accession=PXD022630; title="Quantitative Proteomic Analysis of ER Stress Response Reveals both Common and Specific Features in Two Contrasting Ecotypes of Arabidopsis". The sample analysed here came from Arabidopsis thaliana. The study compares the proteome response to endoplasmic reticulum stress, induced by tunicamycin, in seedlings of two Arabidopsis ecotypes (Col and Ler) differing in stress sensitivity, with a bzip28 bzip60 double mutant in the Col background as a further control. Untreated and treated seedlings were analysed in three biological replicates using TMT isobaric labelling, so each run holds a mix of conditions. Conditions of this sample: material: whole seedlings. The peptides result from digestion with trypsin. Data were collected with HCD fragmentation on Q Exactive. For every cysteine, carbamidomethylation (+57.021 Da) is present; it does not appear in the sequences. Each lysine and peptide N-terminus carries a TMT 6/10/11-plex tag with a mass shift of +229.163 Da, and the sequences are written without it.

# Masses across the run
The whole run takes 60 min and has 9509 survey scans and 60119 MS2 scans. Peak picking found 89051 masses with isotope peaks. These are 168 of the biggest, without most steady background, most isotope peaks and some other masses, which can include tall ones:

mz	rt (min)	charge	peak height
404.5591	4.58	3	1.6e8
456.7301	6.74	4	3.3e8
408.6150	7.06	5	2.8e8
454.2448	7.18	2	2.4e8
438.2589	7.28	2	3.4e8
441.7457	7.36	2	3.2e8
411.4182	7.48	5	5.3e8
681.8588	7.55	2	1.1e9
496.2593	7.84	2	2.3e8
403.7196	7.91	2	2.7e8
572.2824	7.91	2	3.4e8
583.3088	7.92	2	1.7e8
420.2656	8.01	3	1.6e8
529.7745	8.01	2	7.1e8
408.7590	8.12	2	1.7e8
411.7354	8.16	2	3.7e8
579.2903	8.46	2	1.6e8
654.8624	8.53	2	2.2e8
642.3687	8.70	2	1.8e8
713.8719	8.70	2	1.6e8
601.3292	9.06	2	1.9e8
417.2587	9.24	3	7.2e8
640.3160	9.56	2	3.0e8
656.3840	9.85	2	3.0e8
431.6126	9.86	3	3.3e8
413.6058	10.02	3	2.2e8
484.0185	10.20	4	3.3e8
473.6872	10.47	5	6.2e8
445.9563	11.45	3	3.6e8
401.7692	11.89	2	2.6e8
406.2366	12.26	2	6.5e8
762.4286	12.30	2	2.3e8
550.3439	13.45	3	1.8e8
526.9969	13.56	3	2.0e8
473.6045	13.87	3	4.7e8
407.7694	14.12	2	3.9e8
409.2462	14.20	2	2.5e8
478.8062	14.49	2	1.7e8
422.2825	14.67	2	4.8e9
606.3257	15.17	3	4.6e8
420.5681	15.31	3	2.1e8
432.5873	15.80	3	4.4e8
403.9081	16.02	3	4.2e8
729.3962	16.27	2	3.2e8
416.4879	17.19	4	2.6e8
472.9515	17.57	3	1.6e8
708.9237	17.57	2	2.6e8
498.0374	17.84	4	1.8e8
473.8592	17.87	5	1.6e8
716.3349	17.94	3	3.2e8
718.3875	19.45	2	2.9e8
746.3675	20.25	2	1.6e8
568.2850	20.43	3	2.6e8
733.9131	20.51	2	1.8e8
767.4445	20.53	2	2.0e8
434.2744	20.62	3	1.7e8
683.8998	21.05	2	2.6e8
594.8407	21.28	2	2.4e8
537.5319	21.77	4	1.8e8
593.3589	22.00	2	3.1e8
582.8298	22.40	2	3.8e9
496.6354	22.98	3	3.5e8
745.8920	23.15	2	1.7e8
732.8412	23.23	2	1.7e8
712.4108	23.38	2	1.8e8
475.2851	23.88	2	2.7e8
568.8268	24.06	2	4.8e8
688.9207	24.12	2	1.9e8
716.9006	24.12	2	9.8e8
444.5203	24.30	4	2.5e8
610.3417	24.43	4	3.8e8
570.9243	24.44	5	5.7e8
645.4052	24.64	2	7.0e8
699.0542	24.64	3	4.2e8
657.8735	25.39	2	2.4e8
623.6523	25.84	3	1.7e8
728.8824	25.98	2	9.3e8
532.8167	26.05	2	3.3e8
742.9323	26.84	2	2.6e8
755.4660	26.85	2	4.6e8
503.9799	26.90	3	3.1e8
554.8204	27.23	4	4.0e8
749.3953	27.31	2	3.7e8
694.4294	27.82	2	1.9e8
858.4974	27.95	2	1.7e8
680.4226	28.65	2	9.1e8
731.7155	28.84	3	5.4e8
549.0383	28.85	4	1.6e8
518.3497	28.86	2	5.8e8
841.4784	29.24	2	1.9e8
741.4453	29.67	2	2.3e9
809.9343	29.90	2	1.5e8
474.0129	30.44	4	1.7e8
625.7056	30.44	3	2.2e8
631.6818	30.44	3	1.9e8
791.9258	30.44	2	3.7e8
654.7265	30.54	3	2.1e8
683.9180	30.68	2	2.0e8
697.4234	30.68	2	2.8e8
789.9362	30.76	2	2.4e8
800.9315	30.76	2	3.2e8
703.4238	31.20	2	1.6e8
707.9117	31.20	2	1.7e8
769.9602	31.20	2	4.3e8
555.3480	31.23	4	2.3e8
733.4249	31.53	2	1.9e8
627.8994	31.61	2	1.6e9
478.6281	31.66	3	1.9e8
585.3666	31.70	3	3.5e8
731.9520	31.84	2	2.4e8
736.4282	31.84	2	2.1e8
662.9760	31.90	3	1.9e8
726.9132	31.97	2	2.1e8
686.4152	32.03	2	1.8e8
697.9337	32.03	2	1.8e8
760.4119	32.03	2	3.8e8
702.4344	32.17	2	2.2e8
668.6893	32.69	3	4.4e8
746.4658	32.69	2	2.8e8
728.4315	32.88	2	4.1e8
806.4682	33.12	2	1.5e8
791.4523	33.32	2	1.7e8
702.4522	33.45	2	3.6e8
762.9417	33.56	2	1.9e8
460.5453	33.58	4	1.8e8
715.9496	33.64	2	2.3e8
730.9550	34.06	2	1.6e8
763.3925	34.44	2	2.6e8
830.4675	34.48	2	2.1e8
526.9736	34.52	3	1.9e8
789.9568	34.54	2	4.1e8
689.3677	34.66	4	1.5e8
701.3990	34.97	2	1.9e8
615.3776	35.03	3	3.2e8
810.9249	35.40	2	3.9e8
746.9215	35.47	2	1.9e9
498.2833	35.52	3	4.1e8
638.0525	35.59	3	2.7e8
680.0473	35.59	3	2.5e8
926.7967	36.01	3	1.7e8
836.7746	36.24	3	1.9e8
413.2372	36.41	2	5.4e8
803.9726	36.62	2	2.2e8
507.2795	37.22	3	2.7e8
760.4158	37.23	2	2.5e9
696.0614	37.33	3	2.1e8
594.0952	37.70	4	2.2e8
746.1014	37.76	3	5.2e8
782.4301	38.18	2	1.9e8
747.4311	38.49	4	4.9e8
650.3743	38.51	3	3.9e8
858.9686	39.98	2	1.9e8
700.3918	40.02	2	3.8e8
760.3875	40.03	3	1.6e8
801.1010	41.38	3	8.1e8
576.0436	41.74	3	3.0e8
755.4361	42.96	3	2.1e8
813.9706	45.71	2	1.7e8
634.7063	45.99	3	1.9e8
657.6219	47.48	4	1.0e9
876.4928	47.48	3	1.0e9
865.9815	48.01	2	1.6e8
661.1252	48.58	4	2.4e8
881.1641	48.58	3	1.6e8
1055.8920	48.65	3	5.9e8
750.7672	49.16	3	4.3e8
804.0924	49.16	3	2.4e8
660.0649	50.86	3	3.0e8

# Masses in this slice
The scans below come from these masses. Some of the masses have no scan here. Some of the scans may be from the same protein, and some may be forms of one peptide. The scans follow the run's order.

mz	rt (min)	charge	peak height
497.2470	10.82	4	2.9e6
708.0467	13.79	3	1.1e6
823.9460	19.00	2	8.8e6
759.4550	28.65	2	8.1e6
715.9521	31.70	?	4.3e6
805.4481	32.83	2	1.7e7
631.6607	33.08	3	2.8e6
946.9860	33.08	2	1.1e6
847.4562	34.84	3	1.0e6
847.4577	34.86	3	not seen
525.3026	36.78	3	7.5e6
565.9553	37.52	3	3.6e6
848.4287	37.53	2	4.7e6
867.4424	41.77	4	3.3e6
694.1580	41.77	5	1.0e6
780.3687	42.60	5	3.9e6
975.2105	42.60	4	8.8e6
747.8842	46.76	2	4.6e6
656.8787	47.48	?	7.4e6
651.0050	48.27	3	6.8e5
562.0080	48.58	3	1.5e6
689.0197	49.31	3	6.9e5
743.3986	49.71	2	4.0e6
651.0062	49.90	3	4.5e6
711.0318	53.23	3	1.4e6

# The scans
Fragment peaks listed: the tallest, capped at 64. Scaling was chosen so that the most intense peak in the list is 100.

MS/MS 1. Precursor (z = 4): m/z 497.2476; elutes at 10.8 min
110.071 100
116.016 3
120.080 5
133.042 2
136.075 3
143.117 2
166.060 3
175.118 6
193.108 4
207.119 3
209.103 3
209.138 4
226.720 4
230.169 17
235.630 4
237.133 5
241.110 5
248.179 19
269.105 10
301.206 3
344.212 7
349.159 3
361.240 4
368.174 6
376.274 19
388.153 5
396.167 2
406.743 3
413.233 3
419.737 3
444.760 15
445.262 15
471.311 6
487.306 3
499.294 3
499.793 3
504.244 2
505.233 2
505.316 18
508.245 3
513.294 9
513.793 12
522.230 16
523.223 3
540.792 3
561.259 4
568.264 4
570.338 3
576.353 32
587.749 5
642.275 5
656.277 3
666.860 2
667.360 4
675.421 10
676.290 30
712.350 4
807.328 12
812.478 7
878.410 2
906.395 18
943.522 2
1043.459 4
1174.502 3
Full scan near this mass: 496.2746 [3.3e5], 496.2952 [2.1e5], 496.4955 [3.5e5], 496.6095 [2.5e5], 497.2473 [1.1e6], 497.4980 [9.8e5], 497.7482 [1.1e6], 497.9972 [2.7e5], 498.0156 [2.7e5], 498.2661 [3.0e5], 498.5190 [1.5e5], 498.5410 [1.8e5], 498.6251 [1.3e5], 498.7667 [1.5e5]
Annotated peaks: 376.27 [y1 +K], 505.32 [y2 +E], 576.35 [y3 +A], 675.42 [y4 +V], 812.48 [y5 +H], 406.74 [y5 2+], 943.52 [y6 +M], 540.79 [y7 2+ +H], 344.21 [b1 +N], 504.24 [b2 +C], 561.26 [b3 +G], 676.29 [b4 +D], 807.33 [b5 +M], 906.40 [b6 +V], 1043.46 [b7 +H], 522.23 [b7 2+], 1174.50 [b8 +M], 587.75 [b8 2+], 656.28 [b9 2+ +H], 487.31 [y2-H2O], 878.41 [a6], 209.14 [internal VH-CO], 237.13 [internal VH], 241.11 [internal HM-CO], 269.11 [internal HM], 368.17 [internal MVH], 505.23 [internal VHMH], 110.07 [imm(H)], 133.04 [imm(C(cam))], 230.17 [intact tag]
Sequence: NCGDMVHMHVAEK - 99%
From: TOM1-like protein 9 (TOL9, Q8L860)

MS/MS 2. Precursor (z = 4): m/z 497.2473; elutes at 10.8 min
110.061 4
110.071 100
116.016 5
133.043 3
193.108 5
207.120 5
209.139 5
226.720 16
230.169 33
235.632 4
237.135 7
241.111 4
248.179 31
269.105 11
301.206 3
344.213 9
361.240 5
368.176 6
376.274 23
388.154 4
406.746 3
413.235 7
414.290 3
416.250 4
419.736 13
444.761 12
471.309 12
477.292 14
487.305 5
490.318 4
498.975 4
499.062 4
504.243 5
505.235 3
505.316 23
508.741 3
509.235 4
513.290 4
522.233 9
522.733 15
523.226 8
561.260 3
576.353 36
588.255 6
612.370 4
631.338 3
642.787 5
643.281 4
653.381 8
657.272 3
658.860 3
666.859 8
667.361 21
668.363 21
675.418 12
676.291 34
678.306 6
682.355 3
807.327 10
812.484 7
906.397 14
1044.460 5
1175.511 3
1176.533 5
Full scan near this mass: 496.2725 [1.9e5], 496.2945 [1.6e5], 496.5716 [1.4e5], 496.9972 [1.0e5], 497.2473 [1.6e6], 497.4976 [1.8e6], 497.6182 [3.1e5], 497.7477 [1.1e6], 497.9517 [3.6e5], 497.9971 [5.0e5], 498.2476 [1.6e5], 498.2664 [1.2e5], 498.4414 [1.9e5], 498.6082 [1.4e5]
The same precursor as scan 1 and at about the same time. Recurring here: scan 1's b6, b7 2+, y1, y2, y3, y4, y5 and y5 2+.
Annotated peaks: 376.27 [y1 +K], 505.32 [y2 +E], 576.35 [y3 +A], 675.42 [y4 +V], 812.48 [y5 +H], 406.75 [y5 2+], 344.21 [b1 +N], 504.24 [b2 +C], 561.26 [b3 +G], 676.29 [b4 +D], 807.33 [b5 +M], 906.40 [b6 +V], 522.23 [b7 2+ +H], 487.31 [y2-H2O], 209.14 [internal VH-CO], 237.14 [internal VH], 241.11 [internal HM-CO], 269.11 [internal HM], 368.18 [internal MVH], 505.24 [internal VHMH], 110.07 [imm(H)], 133.04 [imm(C(cam))], 230.17 [intact tag]
Sequence: NCGDMVHMHVAEK - 99%
From: TOM1-like protein 9 (TOL9, Q8L860)

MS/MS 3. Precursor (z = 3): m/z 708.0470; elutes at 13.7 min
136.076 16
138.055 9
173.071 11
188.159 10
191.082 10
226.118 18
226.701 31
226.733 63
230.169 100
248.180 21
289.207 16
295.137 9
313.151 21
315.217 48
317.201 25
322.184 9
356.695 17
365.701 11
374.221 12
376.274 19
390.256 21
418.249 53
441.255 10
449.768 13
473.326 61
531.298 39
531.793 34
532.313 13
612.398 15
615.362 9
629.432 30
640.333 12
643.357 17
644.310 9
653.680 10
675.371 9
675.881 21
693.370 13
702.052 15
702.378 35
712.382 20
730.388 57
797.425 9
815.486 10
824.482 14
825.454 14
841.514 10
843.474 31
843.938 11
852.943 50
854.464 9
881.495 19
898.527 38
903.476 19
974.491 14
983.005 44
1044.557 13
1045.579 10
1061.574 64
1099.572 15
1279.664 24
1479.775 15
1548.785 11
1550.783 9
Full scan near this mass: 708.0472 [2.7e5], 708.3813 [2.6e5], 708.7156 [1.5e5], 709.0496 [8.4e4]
Annotated peaks: 376.27 [y1 +K], 473.33 [y2 +P], 629.43 [y3 +R], 315.22 [y3 2+], 841.51 [y5 +PD], 898.53 [y6 +G], 449.77 [y6 2+], 531.30 [y7 2+ +Y], 1279.66 [y8 +W(+31.99)], 640.33 [y8 2+], 1479.78 [y10 +SI], 852.94 [y12 2+ +PQ], 903.48 [y13 2+ +T], 317.20 [b1 +S], 418.25 [b2 +T], 643.36 [b4 +PQ], 730.39 [b5 +S], 843.47 [b6 +I], 612.40 [y3-NH3], 824.48 [y5-NH3], 881.50 [y6-NH3], 441.26 [y6-NH3 2+], 843.94 [y12-H2O 2+], 712.38 [b5-H2O], 289.21 [a1], 390.26 [a2], 615.36 [a4], 815.49 [a6], 702.38 [precursor-NH3 3+], 1061.57 [precursor 2+], 226.12 [internal PQ], 295.14 [internal PQS-H2O], 313.15 [internal PQS], 644.31 [internal PQSIW(+31.99)], 136.08 [imm(Y)], 230.17 [intact tag], 531.79 [y7 2+ isotope]
Sequence: STPQSIW(+31.99)YGPDRPK - 90%
From: Chlorophyll a-b binding protein 2.4, chloroplastic (LHCB2.4, Q9XF87) (or a close relative)

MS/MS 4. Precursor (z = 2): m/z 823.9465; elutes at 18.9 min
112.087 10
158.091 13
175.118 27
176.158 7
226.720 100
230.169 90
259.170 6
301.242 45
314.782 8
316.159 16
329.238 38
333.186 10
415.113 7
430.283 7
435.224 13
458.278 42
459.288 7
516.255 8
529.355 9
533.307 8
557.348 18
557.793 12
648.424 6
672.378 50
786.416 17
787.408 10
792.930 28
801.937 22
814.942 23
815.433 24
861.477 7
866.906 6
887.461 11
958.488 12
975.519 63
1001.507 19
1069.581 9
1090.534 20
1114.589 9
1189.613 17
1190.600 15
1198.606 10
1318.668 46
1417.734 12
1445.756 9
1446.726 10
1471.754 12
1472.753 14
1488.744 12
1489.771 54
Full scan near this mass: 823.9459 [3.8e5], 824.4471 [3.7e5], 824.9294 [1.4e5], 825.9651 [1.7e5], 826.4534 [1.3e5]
Annotated peaks: 175.12 [y1 +R], 333.19 [y3 +TG], 533.31 [y5 +TV], 861.48 [y8 +TNL], 975.52 [y9 +N], 1090.53 [y10 +D], 1189.61 [y11 +V], 1318.67 [y12 +E], 329.24 [b1 +V], 458.28 [b2 +E], 557.35 [b3 +V], 672.38 [b4 +D], 786.42 [b5 +N], 887.46 [b6 +T], 1001.51 [b7 +N], 1114.59 [b8 +L], 1472.75 [b12], 158.09 [y1-NH3], 316.16 [y3-NH3], 958.49 [y9-NH3], 1198.61 [b9-NH3], 301.24 [a1], 430.28 [a2], 529.36 [a3], 814.94 [precursor-H2O 2+], 815.43 [precursor-NH3 2+], 112.09 [imm(R-NH3)], 230.17 [intact tag], 459.29 [b2 isotope], 787.41 [b5 isotope], 1190.60 [y11 isotope]
Sequence: VEVDNTNLTVTGR - 99%
From: 26-kD peroxisomal membrane protein (A7VJH1)

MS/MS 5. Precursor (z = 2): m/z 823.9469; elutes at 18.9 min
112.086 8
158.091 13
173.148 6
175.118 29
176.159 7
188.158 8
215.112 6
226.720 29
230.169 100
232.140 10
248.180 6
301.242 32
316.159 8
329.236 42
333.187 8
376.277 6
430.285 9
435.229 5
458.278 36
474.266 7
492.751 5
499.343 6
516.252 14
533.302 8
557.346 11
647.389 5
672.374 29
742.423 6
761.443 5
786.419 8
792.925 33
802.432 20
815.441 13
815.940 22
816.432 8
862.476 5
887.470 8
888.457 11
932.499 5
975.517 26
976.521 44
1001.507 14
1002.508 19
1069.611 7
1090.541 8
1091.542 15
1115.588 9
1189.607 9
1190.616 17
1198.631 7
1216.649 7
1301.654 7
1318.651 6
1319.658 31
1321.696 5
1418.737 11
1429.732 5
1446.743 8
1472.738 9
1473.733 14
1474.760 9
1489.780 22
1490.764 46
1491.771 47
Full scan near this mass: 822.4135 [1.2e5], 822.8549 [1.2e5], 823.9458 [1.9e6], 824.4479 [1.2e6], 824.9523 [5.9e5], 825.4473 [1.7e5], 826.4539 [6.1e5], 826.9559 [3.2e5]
Same precursor as scan 4 and at about the same time. Recurring here: that scan's b7, y1, y3, y5, y9, y10, y11 and y12.
Annotated peaks: 175.12 [y1 +R], 232.14 [y2 +G], 333.19 [y3 +T], 533.30 [y5 +TV], 975.52 [y9], 1090.54 [y10 +D], 1189.61 [y11 +V], 1318.65 [y12 +E], 329.24 [b1 +V], 458.28 [b2 +E], 557.35 [b3 +V], 672.37 [b4 +D], 786.42 [b5 +N], 887.47 [b6 +T], 1001.51 [b7 +N], 158.09 [y1-NH3], 215.11 [y2-NH3], 316.16 [y3-NH3], 742.42 [y7-H2O], 301.24 [a1], 430.29 [a2], 815.44 [precursor-NH3 2+], 112.09 [imm(R-NH3)], 230.17 [intact tag], 815.94 [precursor-NH3 2+ isotope], 816.43 [precursor-NH3 2+ 2nd isotope]
Sequence: VEVDNTNLTVTGR - 99%
From: 26-kD peroxisomal membrane protein (A7VJH1)

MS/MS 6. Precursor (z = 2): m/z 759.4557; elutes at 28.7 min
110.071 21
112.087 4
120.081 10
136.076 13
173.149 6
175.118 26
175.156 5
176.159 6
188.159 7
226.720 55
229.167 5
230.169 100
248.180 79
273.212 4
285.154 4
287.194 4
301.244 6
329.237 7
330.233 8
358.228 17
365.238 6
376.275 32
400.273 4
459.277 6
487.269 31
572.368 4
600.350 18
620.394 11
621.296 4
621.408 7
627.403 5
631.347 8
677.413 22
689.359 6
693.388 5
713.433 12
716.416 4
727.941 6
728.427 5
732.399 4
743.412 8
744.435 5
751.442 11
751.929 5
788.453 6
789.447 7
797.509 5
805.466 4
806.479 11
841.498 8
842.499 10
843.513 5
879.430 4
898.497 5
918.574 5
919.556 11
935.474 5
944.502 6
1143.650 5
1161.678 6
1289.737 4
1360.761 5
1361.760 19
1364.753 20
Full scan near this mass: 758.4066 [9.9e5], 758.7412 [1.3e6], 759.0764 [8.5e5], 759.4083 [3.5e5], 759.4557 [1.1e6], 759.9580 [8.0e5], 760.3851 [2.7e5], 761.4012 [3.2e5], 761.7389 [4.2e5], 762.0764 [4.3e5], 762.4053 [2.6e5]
Annotated peaks: 376.28 [y1 +K], 620.39 [y3 +PF], 677.41 [y4 +G], 805.47 [y5 +Q], 918.57 [y6 +L], 358.23 [b1 +Q], 487.27 [b2 +E], 600.35 [b3 +I], 713.43 [b4 +L], 841.50 [b5 +Q], 898.50 [b6 +G], 788.45 [y5-NH3], 1143.65 [y8-NH3], 330.23 [a1], 459.28 [a2], 572.37 [a3], 120.08 [imm(F)], 230.17 [intact tag]
Sequence: QEILQGPFK - 99%
From: 26-kD peroxisomal membrane protein (A7VJH1)

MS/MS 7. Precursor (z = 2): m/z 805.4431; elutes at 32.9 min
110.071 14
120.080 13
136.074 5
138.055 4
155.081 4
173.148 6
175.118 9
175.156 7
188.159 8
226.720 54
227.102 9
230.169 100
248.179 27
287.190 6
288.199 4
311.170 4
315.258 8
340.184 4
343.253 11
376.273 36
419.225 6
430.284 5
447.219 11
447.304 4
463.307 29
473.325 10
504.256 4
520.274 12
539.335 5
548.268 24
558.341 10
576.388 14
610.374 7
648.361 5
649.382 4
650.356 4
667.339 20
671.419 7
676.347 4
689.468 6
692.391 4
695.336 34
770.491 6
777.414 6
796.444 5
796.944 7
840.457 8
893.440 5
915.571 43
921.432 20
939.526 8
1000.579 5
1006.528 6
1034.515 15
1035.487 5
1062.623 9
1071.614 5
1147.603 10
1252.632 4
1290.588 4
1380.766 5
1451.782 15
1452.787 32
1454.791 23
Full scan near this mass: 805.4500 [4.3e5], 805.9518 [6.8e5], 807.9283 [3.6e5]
Annotated peaks: 376.27 [y1 +K], 463.31 [y2 +S], 576.39 [y3 +L], 689.47 [y4 +I], 915.57 [y6 +PE], 1062.62 [y7 +F], 287.19 [b1 +G], 447.22 [b2 +C], 548.27 [b3 +T], 695.34 [b4 +F], 921.43 [b6 +PE], 1034.52 [b7 +I], 1147.60 [b8 +L], 419.23 [a2], 520.27 [a3], 667.34 [a4], 893.44 [a6], 1006.53 [a7], 796.44 [precursor-H2O 2+], 796.94 [precursor-NH3 2+], 340.18 [internal PEI], 120.08 [imm(F)], 230.17 [intact tag]
Sequence: GCTFPEILSK - 90%
From: Chlorophyll a-b binding protein 2.4, chloroplastic (LHCB2.4, Q9XF87) (or a close relative)

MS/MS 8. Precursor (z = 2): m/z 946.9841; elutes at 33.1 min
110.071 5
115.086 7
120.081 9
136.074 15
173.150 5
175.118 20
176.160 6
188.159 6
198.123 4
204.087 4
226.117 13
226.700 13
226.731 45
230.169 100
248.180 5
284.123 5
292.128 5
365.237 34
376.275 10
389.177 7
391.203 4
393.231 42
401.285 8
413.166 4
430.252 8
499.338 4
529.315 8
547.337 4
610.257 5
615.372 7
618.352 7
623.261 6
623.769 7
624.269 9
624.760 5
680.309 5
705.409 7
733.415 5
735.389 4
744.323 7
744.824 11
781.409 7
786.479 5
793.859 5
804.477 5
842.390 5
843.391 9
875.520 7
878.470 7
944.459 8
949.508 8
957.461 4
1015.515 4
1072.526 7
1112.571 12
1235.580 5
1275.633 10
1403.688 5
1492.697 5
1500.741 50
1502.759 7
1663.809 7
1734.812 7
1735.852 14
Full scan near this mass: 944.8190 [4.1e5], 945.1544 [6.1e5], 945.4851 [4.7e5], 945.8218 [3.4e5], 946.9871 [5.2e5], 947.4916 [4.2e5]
Annotated peaks: 175.12 [y1 +R], 401.29 [y3 +LL], 878.47 [y7], 949.51 [y8 +A], 1112.57 [y9 +Y], 1275.63 [y10 +Y], 1403.69 [y11 +Q], 1500.74 [y12 +P], 393.23 [b1 +Y], 618.35 [b3 +PQ], 781.41 [b4 +Y], 944.46 [b5 +Y], 1015.52 [b6 +A], 1072.53 [b7 +G], 1235.58 [b8 +Y], 1492.70 [b10 +QE], 365.24 [a1], 292.13 [internal YAG], 389.18 [internal PQY], 680.31 [internal PQYYAG], 136.07 [imm(Y)], 230.17 [intact tag]
Sequence: YPQYYAGYQELLR - 99%
From: TOM1-like protein 9 (TOL9, Q8L860)

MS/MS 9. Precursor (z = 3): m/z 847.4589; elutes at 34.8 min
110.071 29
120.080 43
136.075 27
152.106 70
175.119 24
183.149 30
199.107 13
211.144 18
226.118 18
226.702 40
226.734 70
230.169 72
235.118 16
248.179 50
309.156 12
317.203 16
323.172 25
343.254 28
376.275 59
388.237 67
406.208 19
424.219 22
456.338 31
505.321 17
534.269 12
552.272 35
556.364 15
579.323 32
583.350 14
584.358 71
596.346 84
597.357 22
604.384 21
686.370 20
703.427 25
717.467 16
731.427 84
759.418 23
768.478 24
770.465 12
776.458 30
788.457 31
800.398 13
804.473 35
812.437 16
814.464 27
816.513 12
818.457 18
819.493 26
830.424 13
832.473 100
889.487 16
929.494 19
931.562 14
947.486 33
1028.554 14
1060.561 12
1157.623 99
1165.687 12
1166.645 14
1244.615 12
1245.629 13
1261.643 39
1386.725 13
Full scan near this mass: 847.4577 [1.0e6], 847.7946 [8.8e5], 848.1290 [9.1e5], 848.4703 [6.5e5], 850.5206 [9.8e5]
Annotated peaks: 175.12 [y1 +R], 596.35 [y5], 759.42 [y6 +Y], 947.49 [y8 +TS], 1060.56 [y9 +L], 1157.62 [y10 +P], 579.32 [y10 2+], 1386.73 [y12 +TQ], 1028.55 [y18 2+], 317.20 [b1 +S], 388.24 [b2 +A], 584.36 [b4 +PV], 731.43 [b5 +F], 832.47 [b6 +T], 814.46 [b6-H2O], 556.36 [a4], 703.43 [a5], 804.47 [a6], 183.15 [internal PL-CO], 199.11 [internal TP], 211.14 [internal PL], 226.12 [internal PQ], 309.16 [internal PPN], 323.17 [internal PPQ], 424.22 [internal TPPQ], 552.27 [internal PPQTQ], 120.08 [imm(F)], 136.08 [imm(Y)], 230.17 [intact tag], 597.36 [y5 isotope]
Sequence: SAPVFTPPQTQPLTSYPPNLR - 99%
From: TOM1-like protein 9 (TOL9, Q8L860)

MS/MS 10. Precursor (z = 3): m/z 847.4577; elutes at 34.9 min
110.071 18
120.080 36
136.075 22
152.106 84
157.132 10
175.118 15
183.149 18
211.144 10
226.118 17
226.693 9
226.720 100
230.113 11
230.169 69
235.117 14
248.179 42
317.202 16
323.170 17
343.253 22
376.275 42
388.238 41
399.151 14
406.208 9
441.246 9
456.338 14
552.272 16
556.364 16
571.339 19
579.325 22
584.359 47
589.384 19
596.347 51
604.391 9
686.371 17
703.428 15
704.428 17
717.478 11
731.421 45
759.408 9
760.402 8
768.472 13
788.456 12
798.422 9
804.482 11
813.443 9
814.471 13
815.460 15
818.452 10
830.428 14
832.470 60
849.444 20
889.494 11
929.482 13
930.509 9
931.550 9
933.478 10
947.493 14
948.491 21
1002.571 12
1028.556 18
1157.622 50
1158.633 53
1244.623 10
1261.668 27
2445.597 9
Same precursor as scan 9 and at about the same time. Recurring here: scan 9's b6, y1, y5, y6, y8, y10, y10 2+ and y18 2+.
Annotated peaks: 175.12 [y1 +R], 596.35 [y5], 759.41 [y6 +Y], 947.49 [y8 +TS], 1157.62 [y10 +PL], 579.33 [y10 2+], 1028.56 [y18 2+], 317.20 [b1 +S], 388.24 [b2 +A], 584.36 [b4 +PV], 731.42 [b5 +F], 832.47 [b6 +T], 929.48 [y8-H2O], 814.47 [b6-H2O], 556.36 [a4], 703.43 [a5], 804.48 [a6], 323.17 [internal PPQ], 552.27 [internal PPQTQ], 120.08 [imm(F)], 136.08 [imm(Y)], 230.17 [intact tag], 760.40 [y6 isotope], 1158.63 [y10 isotope]
Sequence: SAPVFTPPQTQPLTSYPPNLR - 99%
From: TOM1-like protein 9 (TOL9, Q8L860)

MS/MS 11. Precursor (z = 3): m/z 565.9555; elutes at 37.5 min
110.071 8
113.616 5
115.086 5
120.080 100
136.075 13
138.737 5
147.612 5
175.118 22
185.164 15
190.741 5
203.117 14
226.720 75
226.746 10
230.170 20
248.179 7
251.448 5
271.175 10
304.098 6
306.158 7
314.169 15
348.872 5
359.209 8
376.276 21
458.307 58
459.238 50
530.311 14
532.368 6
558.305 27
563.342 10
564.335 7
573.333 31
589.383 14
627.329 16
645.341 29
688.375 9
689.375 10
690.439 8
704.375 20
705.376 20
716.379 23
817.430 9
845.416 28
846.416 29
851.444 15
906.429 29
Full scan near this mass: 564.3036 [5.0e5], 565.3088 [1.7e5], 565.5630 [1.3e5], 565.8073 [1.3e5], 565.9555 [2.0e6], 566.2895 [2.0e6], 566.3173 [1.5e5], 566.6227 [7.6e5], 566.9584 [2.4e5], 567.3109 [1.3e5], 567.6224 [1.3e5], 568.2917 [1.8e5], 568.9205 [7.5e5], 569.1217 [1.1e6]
Annotated peaks: 175.12 [y1 +R], 458.31 [y4 +GIL], 573.33 [y5 +D], 704.38 [y6 +M], 851.44 [y7 +F], 459.24 [b2 +DN], 558.31 [b3 +V], 645.34 [b4 +S], 716.38 [b5 +A], 845.42 [b6 +E], 271.18 [y2-NH3], 627.33 [b4-H2O], 530.31 [a3], 688.38 [a5], 817.43 [a6], 304.10 [internal MDG], 120.08 [imm(F)], 230.17 [intact tag], 846.42 [b6 isotope]
Sequence: DNVSAEFMDGILR - 99%
From: 26-kD peroxisomal membrane protein (A7VJH1)

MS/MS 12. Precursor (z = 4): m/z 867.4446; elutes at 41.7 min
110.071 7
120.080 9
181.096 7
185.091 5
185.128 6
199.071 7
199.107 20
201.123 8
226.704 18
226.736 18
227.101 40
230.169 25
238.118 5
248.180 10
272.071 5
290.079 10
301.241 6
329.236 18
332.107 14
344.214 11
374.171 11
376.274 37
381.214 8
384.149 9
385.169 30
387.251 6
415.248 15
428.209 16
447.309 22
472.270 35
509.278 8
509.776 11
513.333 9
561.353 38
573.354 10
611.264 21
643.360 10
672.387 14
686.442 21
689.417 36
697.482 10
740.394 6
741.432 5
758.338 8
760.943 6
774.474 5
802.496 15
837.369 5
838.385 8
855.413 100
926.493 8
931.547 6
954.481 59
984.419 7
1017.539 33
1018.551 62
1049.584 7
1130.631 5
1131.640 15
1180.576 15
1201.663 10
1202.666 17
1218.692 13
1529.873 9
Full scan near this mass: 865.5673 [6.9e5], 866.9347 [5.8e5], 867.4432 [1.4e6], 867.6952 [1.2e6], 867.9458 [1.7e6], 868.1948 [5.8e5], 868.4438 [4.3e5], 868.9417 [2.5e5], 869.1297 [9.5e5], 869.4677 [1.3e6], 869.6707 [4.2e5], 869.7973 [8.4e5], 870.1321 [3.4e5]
Annotated peaks: 376.27 [y1 +K], 447.31 [y2 +A], 561.35 [y3 +N], 689.42 [y4 +Q], 802.50 [y5 +I], 931.55 [y6 +E], 1018.55 [y7 +S], 509.78 [y7 2+], 1131.64 [y8 +L], 1218.69 [y9 +S], 1529.87 [y12 +PTL], 344.21 [b1 +N], 415.25 [b2 +A], 472.27 [b3 +G], 740.39 [b6 +PGN], 855.41 [b7 +D], 954.48 [b8 +V], 1180.58 [b10 +PE], 672.39 [y4-NH3], 1201.66 [y9-NH3], 838.39 [b7-NH3], 387.25 [a2], 926.49 [a8], 181.10 [internal PT-H2O], 185.09 [internal PS], 199.11 [internal PT], 201.12 [internal LS], 227.10 [internal PE], 374.17 [internal PEF], 384.15 [internal PGND], 385.17 [internal EPSA], 611.26 [internal PEPSAE], 120.08 [imm(F)], 230.17 [intact tag]
Sequence: NAGPGNDVPEPSAEPEFPTLSLSEIQNAK - 99%
From: TOM1-like protein 9 (TOL9, Q8L860)

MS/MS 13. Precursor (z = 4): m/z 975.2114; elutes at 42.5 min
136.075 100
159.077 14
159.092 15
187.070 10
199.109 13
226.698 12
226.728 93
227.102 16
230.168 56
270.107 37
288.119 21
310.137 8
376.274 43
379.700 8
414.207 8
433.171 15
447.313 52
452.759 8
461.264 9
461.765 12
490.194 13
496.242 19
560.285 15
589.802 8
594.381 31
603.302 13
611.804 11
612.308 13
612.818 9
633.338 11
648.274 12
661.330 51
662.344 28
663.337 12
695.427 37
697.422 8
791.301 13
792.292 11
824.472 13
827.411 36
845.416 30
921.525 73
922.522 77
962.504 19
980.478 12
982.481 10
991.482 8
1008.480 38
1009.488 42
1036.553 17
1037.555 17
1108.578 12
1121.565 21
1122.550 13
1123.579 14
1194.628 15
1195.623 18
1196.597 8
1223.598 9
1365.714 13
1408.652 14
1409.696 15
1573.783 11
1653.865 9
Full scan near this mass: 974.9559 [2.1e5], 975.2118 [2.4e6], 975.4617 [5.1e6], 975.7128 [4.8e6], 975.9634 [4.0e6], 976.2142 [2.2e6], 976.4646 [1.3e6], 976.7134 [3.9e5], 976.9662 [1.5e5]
Annotated peaks: 376.27 [y1 +K], 447.31 [y2 +A], 594.38 [y3 +F], 695.43 [y4 +T], 824.47 [y5 +E], 921.53 [y6 +P], 461.26 [y6 2+], 1036.55 [y7 +D], 1194.63 [y9 +SA], 560.29 [b3 +SEN], 661.33 [b4 +T], 845.42 [b6 +PS], 1008.48 [b7 +Y], 1121.57 [b8 +L], 452.76 [y6-NH3 2+], 827.41 [b6-H2O], 633.34 [a4], 980.48 [a7], 159.08 [internal TG], 187.07 [internal GE], 199.11 [internal TP], 227.10 [internal PE], 270.11 [internal PGD], 288.12 [internal TGE], 433.17 [internal YPGD], 490.19 [internal PGDYG], 136.08 [imm(Y)], 159.09 [imm(W)], 230.17 [intact tag], 662.34 [b4 isotope], 663.34 [b4 2nd isotope], 922.52 [y6 isotope], 1009.49 [b7 isotope], 1037.56 [y7 isotope], 1122.55 [b8 isotope], 1195.62 [y9 isotope]
Sequence: SENTPSYLTGEYPGDYGWDTAGLSADPETFAK - 90%
From: Chlorophyll a-b binding protein 2.4, chloroplastic (LHCB2.4, Q9XF87) (or a close relative)

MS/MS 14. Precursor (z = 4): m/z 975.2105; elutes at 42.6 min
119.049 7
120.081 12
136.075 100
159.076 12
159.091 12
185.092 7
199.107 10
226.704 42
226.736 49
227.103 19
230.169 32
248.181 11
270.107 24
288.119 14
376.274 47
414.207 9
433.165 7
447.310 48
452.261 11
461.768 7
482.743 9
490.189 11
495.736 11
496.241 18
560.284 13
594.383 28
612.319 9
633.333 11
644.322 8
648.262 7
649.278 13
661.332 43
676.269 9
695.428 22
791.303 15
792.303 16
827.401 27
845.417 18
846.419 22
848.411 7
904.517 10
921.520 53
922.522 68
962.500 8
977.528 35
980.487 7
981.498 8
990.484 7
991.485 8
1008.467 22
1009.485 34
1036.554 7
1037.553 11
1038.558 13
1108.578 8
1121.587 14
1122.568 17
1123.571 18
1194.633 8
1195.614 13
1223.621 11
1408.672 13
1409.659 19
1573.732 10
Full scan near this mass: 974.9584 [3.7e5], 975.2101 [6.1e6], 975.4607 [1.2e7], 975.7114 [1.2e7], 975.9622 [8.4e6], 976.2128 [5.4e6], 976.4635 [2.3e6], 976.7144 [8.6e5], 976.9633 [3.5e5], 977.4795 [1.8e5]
Same precursor as scan 13 and at about the same time. Shared peaks include scan 13's b6, b7, y1, y2, y3, y4, y6 and y7.
Annotated peaks: 376.27 [y1 +K], 447.31 [y2 +A], 594.38 [y3 +F], 695.43 [y4 +T], 921.52 [y6 +PE], 1036.55 [y7 +D], 560.28 [b3 +SEN], 661.33 [b4 +T], 845.42 [b6 +PS], 1008.47 [b7 +Y], 1408.67 [b11], 452.26 [y6-H2O 2+], 827.40 [b6-H2O], 633.33 [a4], 980.49 [a7], 159.08 [internal TG], 185.09 [internal PS], 199.11 [internal TP], 227.10 [internal PE], 270.11 [internal PGD], 288.12 [internal TGE], 433.17 [internal YPGD], 490.19 [internal PGDYG], 676.27 [internal PGDYGW], 120.08 [imm(F)], 136.08 [imm(Y)], 159.09 [imm(W)], 230.17 [intact tag], 981.50 [a7 isotope], 1409.66 [b11 isotope]
Sequence: SENTPSYLTGEYPGDYGWDTAGLSADPETFAK - 90%
From: Chlorophyll a-b binding protein 2.4, chloroplastic (LHCB2.4, Q9XF87) (or a close relative)

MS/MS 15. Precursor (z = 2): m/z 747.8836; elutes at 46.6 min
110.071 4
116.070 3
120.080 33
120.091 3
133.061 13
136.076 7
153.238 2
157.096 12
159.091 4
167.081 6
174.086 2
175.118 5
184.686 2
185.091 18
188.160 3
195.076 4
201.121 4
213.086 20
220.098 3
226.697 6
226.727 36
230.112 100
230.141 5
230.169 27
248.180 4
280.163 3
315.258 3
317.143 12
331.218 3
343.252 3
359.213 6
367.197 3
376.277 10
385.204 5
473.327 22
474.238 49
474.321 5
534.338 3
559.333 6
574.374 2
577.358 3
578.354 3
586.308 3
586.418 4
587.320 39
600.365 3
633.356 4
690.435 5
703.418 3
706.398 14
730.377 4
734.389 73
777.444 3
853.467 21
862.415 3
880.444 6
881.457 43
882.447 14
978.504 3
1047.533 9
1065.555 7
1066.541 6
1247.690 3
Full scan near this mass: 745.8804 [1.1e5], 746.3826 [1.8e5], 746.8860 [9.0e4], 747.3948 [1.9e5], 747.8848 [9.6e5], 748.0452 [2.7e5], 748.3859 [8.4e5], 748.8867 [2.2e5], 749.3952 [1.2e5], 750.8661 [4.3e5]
Annotated peaks: 133.06 [y1 +N], 230.11 [y2 +P], 317.14 [y3 +S], 359.21 [b1 +E], 474.24 [b2 +D], 587.32 [b3 +I], 734.39 [b4 +F], 881.46 [b5 +F], 978.50 [b6 +P], 1065.56 [b7 +S], 213.09 [y2-NH3], 1047.53 [b7-H2O], 331.22 [a1], 559.33 [a3], 706.40 [a4], 853.47 [a5], 157.10 [internal PS-CO], 167.08 [internal PS-H2O], 185.09 [internal PS], 201.12 [internal SL], 385.20 [internal PSLS], 120.08 [imm(F)], 230.17 [intact tag], 882.45 [b5 isotope], 1066.54 [b7 isotope]
Sequence: EDIFFPSLSPN - 99%
From: 26-kD peroxisomal membrane protein (A7VJH1)

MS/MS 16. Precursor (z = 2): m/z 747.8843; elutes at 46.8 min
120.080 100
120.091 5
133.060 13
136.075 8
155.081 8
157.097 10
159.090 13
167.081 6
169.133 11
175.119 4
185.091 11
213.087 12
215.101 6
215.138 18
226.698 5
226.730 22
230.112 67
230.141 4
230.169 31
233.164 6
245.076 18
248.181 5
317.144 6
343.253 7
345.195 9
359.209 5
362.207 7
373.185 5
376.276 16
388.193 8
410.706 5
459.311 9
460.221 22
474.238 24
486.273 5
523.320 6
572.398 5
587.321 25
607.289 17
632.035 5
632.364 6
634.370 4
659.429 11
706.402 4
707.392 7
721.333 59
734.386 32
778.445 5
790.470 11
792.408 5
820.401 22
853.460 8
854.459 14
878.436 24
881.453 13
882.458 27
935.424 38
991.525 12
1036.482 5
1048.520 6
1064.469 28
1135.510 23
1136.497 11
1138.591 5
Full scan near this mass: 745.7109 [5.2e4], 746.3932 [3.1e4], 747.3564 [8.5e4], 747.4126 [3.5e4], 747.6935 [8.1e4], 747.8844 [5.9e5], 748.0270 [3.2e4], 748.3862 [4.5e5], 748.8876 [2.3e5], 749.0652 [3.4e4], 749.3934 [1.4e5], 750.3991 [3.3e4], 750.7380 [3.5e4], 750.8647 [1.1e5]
The same precursor as scan 15 and at about the same time. Recurring here: scan 15's b1, b2, b3, b4, b5, y1, y2 and y3.
Annotated peaks: 133.06 [y1 +N], 230.11 [y2 +P], 317.14 [y3 +S], 359.21 [b1 +E], 474.24 [b2 +D], 587.32 [b3 +I], 734.39 [b4 +F], 881.45 [b5 +F], 213.09 [y2-NH3], 706.40 [a4], 853.46 [a5], 120.08 [imm(F)], 230.17 [intact tag]
Sequence: EDIFFPSLSPN - 99%
From: 26-kD peroxisomal membrane protein (A7VJH1)

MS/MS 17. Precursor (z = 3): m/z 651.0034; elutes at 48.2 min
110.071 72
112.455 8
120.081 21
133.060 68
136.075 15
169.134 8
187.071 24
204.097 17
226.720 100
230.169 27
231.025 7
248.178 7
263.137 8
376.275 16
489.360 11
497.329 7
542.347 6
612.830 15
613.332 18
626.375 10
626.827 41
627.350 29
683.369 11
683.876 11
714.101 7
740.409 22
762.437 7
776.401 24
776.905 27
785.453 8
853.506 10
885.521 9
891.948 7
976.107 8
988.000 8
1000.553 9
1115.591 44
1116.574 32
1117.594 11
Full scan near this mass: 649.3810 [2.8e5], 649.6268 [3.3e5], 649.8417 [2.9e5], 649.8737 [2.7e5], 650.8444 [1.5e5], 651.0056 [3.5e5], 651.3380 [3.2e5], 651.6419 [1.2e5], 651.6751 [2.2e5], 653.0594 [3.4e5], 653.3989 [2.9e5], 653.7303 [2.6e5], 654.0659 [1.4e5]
Annotated peaks: 133.06 [y1 +N], 204.10 [y2 +A], 497.33 [b3 +GPI], 626.38 [b4 +E], 740.41 [b5 +N], 853.51 [b6 +L], 1000.55 [b7 +F], 1115.59 [b8 +D], 626.83 [b9 2+ +H], 683.37 [b10 2+ +I], 776.40 [b12 2+ +AD], 187.07 [y2-NH3], 110.07 [imm(H)], 120.08 [imm(F)], 230.17 [intact tag], 683.88 [b10 2+ isotope], 776.91 [b12 2+ isotope]
Sequence: GPIENLFDHIADPVAN - 50% / GPIENLFDHLADPVAN - 50%
From: Chlorophyll a-b binding protein 2.4, chloroplastic (LHCB2.4, Q9XF87) (or a close relative)

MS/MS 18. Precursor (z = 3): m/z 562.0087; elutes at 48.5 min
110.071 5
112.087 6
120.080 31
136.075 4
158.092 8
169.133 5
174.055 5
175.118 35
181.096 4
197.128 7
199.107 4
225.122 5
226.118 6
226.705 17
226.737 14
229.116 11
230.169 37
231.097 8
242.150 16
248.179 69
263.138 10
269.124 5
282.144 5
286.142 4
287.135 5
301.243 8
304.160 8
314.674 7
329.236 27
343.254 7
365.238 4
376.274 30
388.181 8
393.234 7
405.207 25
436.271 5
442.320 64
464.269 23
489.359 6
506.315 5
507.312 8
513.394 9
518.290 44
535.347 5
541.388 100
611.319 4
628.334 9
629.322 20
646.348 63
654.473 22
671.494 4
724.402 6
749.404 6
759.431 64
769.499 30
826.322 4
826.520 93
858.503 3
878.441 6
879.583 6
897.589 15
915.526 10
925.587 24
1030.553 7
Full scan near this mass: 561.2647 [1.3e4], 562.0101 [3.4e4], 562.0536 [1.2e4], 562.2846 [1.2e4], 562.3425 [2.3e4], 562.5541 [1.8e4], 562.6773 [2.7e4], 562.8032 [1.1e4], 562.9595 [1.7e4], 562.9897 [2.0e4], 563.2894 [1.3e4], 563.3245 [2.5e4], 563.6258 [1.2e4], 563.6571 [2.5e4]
Annotated peaks: 175.12 [y1 +R], 304.16 [y2 +E], 405.21 [y3 +T], 518.29 [y4 +L], 646.35 [y5 +Q], 759.43 [y6 +I], 858.50 [y7 +V], 915.53 [y8 +G], 1030.55 [y9 +D], 329.24 [b1 +V], 442.32 [b2 +L], 541.39 [b3 +V], 654.47 [b4 +L], 769.50 [b5 +D], 826.52 [b6 +G], 925.59 [b7 +V], 158.09 [y1-NH3], 287.14 [y2-NH3], 388.18 [y3-NH3], 628.33 [y5-H2O], 629.32 [y5-NH3], 314.67 [y5-H2O 2+], 301.24 [a1], 513.39 [a3], 897.59 [a7], 229.12 [internal LD], 231.10 [internal TE], 242.15 [internal IQ], 286.14 [internal LDG], 112.09 [imm(R-NH3)], 230.17 [intact tag]
Sequence: VLVLDGVIQLTER - 99%
From: Spermidine synthase 2 (SPDSYN2, O48661) (or a close relative)

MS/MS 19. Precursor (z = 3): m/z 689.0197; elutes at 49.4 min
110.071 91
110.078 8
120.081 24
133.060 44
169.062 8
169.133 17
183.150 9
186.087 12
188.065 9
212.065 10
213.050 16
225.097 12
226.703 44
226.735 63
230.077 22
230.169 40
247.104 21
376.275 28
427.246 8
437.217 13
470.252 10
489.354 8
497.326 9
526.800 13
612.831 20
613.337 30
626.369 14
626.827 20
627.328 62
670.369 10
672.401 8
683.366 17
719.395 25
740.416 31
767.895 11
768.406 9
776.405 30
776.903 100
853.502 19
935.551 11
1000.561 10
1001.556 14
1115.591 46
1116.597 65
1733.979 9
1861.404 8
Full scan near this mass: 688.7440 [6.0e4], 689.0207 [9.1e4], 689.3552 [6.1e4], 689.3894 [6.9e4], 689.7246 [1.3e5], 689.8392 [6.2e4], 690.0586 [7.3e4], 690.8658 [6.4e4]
Annotated peaks: 133.06 [y1 +N], 247.10 [y2 +N], 497.33 [b3 +GPI], 626.37 [b4 +E], 740.42 [b5 +N], 853.50 [b6 +L], 1000.56 [b7 +F], 1115.59 [b8 +D], 626.83 [b9 2+ +H], 683.37 [b10 2+ +I], 776.41 [b12 2+ +AD], 230.08 [y2-NH3], 767.90 [b12-NH3 2+], 437.22 [internal DHIA], 470.25 [internal IENL], 110.07 [imm(H)], 120.08 [imm(F)], 230.17 [intact tag], 768.41 [b12-NH3 2+ isotope]
Sequence: GPIENLFDHIADPVANN - 50% / GPIENLFDHLADPVANN - 50%
From: Chlorophyll a-b binding protein 2.4, chloroplastic (LHCB2.4, Q9XF87) (or a close relative)

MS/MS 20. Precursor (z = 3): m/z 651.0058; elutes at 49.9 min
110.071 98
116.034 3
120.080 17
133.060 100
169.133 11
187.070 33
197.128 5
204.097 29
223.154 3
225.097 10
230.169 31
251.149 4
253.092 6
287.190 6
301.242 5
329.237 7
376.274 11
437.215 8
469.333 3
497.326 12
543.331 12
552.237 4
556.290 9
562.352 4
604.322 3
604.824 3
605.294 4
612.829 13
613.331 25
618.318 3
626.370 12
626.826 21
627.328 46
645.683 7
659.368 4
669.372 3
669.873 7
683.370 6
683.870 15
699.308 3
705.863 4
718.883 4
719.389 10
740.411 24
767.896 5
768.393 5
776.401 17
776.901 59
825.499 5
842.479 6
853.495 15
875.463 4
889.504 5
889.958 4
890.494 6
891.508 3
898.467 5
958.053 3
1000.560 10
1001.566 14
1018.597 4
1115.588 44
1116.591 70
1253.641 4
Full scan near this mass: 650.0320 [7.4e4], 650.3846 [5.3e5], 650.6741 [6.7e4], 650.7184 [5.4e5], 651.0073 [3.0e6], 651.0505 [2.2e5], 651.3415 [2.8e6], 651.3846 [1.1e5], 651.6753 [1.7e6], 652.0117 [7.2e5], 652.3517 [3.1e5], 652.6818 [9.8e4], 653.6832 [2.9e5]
Annotated peaks: 133.06 [y1 +N], 204.10 [y2 +A], 287.19 [b1 +G], 497.33 [b3 +PI], 626.37 [b4 +E], 740.41 [b5 +N], 853.50 [b6 +L], 1000.56 [b7 +F], 1115.59 [b8 +D], 626.83 [b9 2+ +H], 683.37 [b10 2+ +I], 718.88 [b11 2+ +A], 776.40 [b12 2+ +D], 116.03 [y1-NH3], 187.07 [y2-NH3], 618.32 [b9-NH3 2+], 469.33 [a3], 825.50 [a6], 169.13 [internal PV-CO], 197.13 [internal PV], 223.15 [internal HI-CO], 225.10 [internal DH-CO], 251.15 [internal HI], 253.09 [internal DH], 437.22 [internal DHIA], 110.07 [imm(H)], 120.08 [imm(F)], 230.17 [intact tag]
Sequence: GPIENLFDHIADPVAN - 50% / GPIENLFDHLADPVAN - 50%
From: Chlorophyll a-b binding protein 2.4, chloroplastic (LHCB2.4, Q9XF87) (or a close relative)

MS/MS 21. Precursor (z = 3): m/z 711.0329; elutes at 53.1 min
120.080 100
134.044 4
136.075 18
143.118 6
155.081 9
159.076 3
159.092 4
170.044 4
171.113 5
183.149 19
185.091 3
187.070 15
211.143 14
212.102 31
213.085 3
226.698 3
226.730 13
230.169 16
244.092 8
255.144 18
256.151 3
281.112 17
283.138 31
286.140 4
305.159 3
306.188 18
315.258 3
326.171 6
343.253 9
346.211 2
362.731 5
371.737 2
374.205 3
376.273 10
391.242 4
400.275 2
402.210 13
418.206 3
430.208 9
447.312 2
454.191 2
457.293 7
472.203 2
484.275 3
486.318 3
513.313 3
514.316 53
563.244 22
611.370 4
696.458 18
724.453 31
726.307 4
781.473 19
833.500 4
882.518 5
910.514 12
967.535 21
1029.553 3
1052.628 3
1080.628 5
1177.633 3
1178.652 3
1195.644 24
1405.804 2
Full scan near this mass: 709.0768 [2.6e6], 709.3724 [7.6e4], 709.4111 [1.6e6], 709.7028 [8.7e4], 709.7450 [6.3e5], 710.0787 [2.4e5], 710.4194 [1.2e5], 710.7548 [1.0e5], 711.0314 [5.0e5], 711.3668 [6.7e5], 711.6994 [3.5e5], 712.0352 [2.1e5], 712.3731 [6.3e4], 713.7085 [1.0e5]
Annotated peaks: 134.04 [y1 +D], 281.11 [y2 +F], 563.24 [y6], 726.31 [y7 +Y], 343.25 [b1 +I], 400.28 [b2 +G], 457.29 [b3 +G], 514.32 [b4 +G], 611.37 [b5 +P], 724.45 [b6 +L], 781.47 [b7 +G], 910.51 [b8 +E], 967.54 [b9 +G], 1080.63 [b10 +L], 1195.64 [b11 +D], 1177.63 [b11-H2O], 315.26 [a1], 486.32 [a4], 696.46 [a6], 882.52 [a8], 1052.63 [a10], 143.12 [internal LG-CO], 155.08 [internal GP], 159.08 [internal GE-CO], 171.11 [internal LG], 183.15 [internal PL-CO], 185.09 [internal DP-CO], 187.07 [internal GE], 211.14 [internal PL], 212.10 [internal GGP], 213.09 [internal DP], 244.09 [internal GEG], 283.14 [internal PGGA], 286.14 [internal GLD], 326.17 [internal LDP], 374.21 [internal PLY], 430.21 [internal PGGAF], 120.08 [imm(F)], 136.08 [imm(Y)], 230.17 [intact tag], 1178.65 [b11-H2O isotope]
Sequence: IGGGPLGEGLDPLYPGGAFD - 99%
From: Chlorophyll a-b binding protein 2.4, chloroplastic (LHCB2.4, Q9XF87) (or a close relative)

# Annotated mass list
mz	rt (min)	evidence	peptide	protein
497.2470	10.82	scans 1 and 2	NCGDMVHMHVAEK	TOL9
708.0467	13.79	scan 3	STPQSIW(+31.99)YGPDRPK	LHCB2.4 (or a close relative)
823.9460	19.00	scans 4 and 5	VEVDNTNLTVTGR	26-kD peroxisomal membrane protein (A7VJH1)
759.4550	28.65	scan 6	QEILQGPFK	26-kD peroxisomal membrane protein (A7VJH1)
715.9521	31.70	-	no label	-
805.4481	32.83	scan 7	GCTFPEILSK	LHCB2.4 (or a close relative)
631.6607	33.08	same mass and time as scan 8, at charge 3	YPQYYAGYQELLR	TOL9
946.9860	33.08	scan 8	YPQYYAGYQELLR	TOL9
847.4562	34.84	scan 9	SAPVFTPPQTQPLTSYPPNLR	TOL9
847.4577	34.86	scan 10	SAPVFTPPQTQPLTSYPPNLR	TOL9
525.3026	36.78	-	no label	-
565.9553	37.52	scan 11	DNVSAEFMDGILR	26-kD peroxisomal membrane protein (A7VJH1)
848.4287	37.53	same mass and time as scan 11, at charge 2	DNVSAEFMDGILR	26-kD peroxisomal membrane protein (A7VJH1)
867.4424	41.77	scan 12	NAGPGNDVPEPSAEPEFPTLSLSEIQNAK	TOL9
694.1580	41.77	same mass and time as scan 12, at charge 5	NAGPGNDVPEPSAEPEFPTLSLSEIQNAK	TOL9
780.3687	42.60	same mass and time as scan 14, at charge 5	SENTPSYLTGEYPGDYGWDTAGLSADPETFAK	LHCB2.4 (or a close relative)
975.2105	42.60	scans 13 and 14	SENTPSYLTGEYPGDYGWDTAGLSADPETFAK	LHCB2.4 (or a close relative)
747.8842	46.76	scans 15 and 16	EDIFFPSLSPN	26-kD peroxisomal membrane protein (A7VJH1)
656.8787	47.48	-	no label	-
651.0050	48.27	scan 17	GPIENLFDHIADPVAN (I or L uncertain)	LHCB2.4 (or a close relative)
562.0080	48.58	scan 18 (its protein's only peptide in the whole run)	VLVLDGVIQLTER	SPDSYN2 (or a close relative) (rests on one peptide)
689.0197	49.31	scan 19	GPIENLFDHIADPVANN (I or L uncertain)	LHCB2.4 (or a close relative)
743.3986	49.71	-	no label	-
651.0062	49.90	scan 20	GPIENLFDHIADPVAN (I or L uncertain)	LHCB2.4 (or a close relative)
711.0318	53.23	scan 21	IGGGPLGEGLDPLYPGGAFD	LHCB2.4 (or a close relative)

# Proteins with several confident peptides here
- Scans 1, 2, 8, 9, 10 and 12: 4 peptides of TOM1-like protein 9 (TOL9, Q8L860). These scans cover residues 68-80, 120-132 and 144-193 of its 675 residues.
- Scans 3, 7, 13, 14, 17, 19, 20 and 21: 6 peptides of Chlorophyll a-b binding protein 2.4, chloroplastic (LHCB2.4, Q9XF87). These scans cover residues 44-57, 63-94, 112-121, 177-196 and 238-254 of its 266 residues. Each could also come from a close relative.
- Scans 4, 5, 6, 11, 15 and 16: 4 peptides of 26-kD peroxisomal membrane protein (A7VJH1). These scans cover residues 155-165, 214-226, 248-256 and 268-280 of its 286 residues.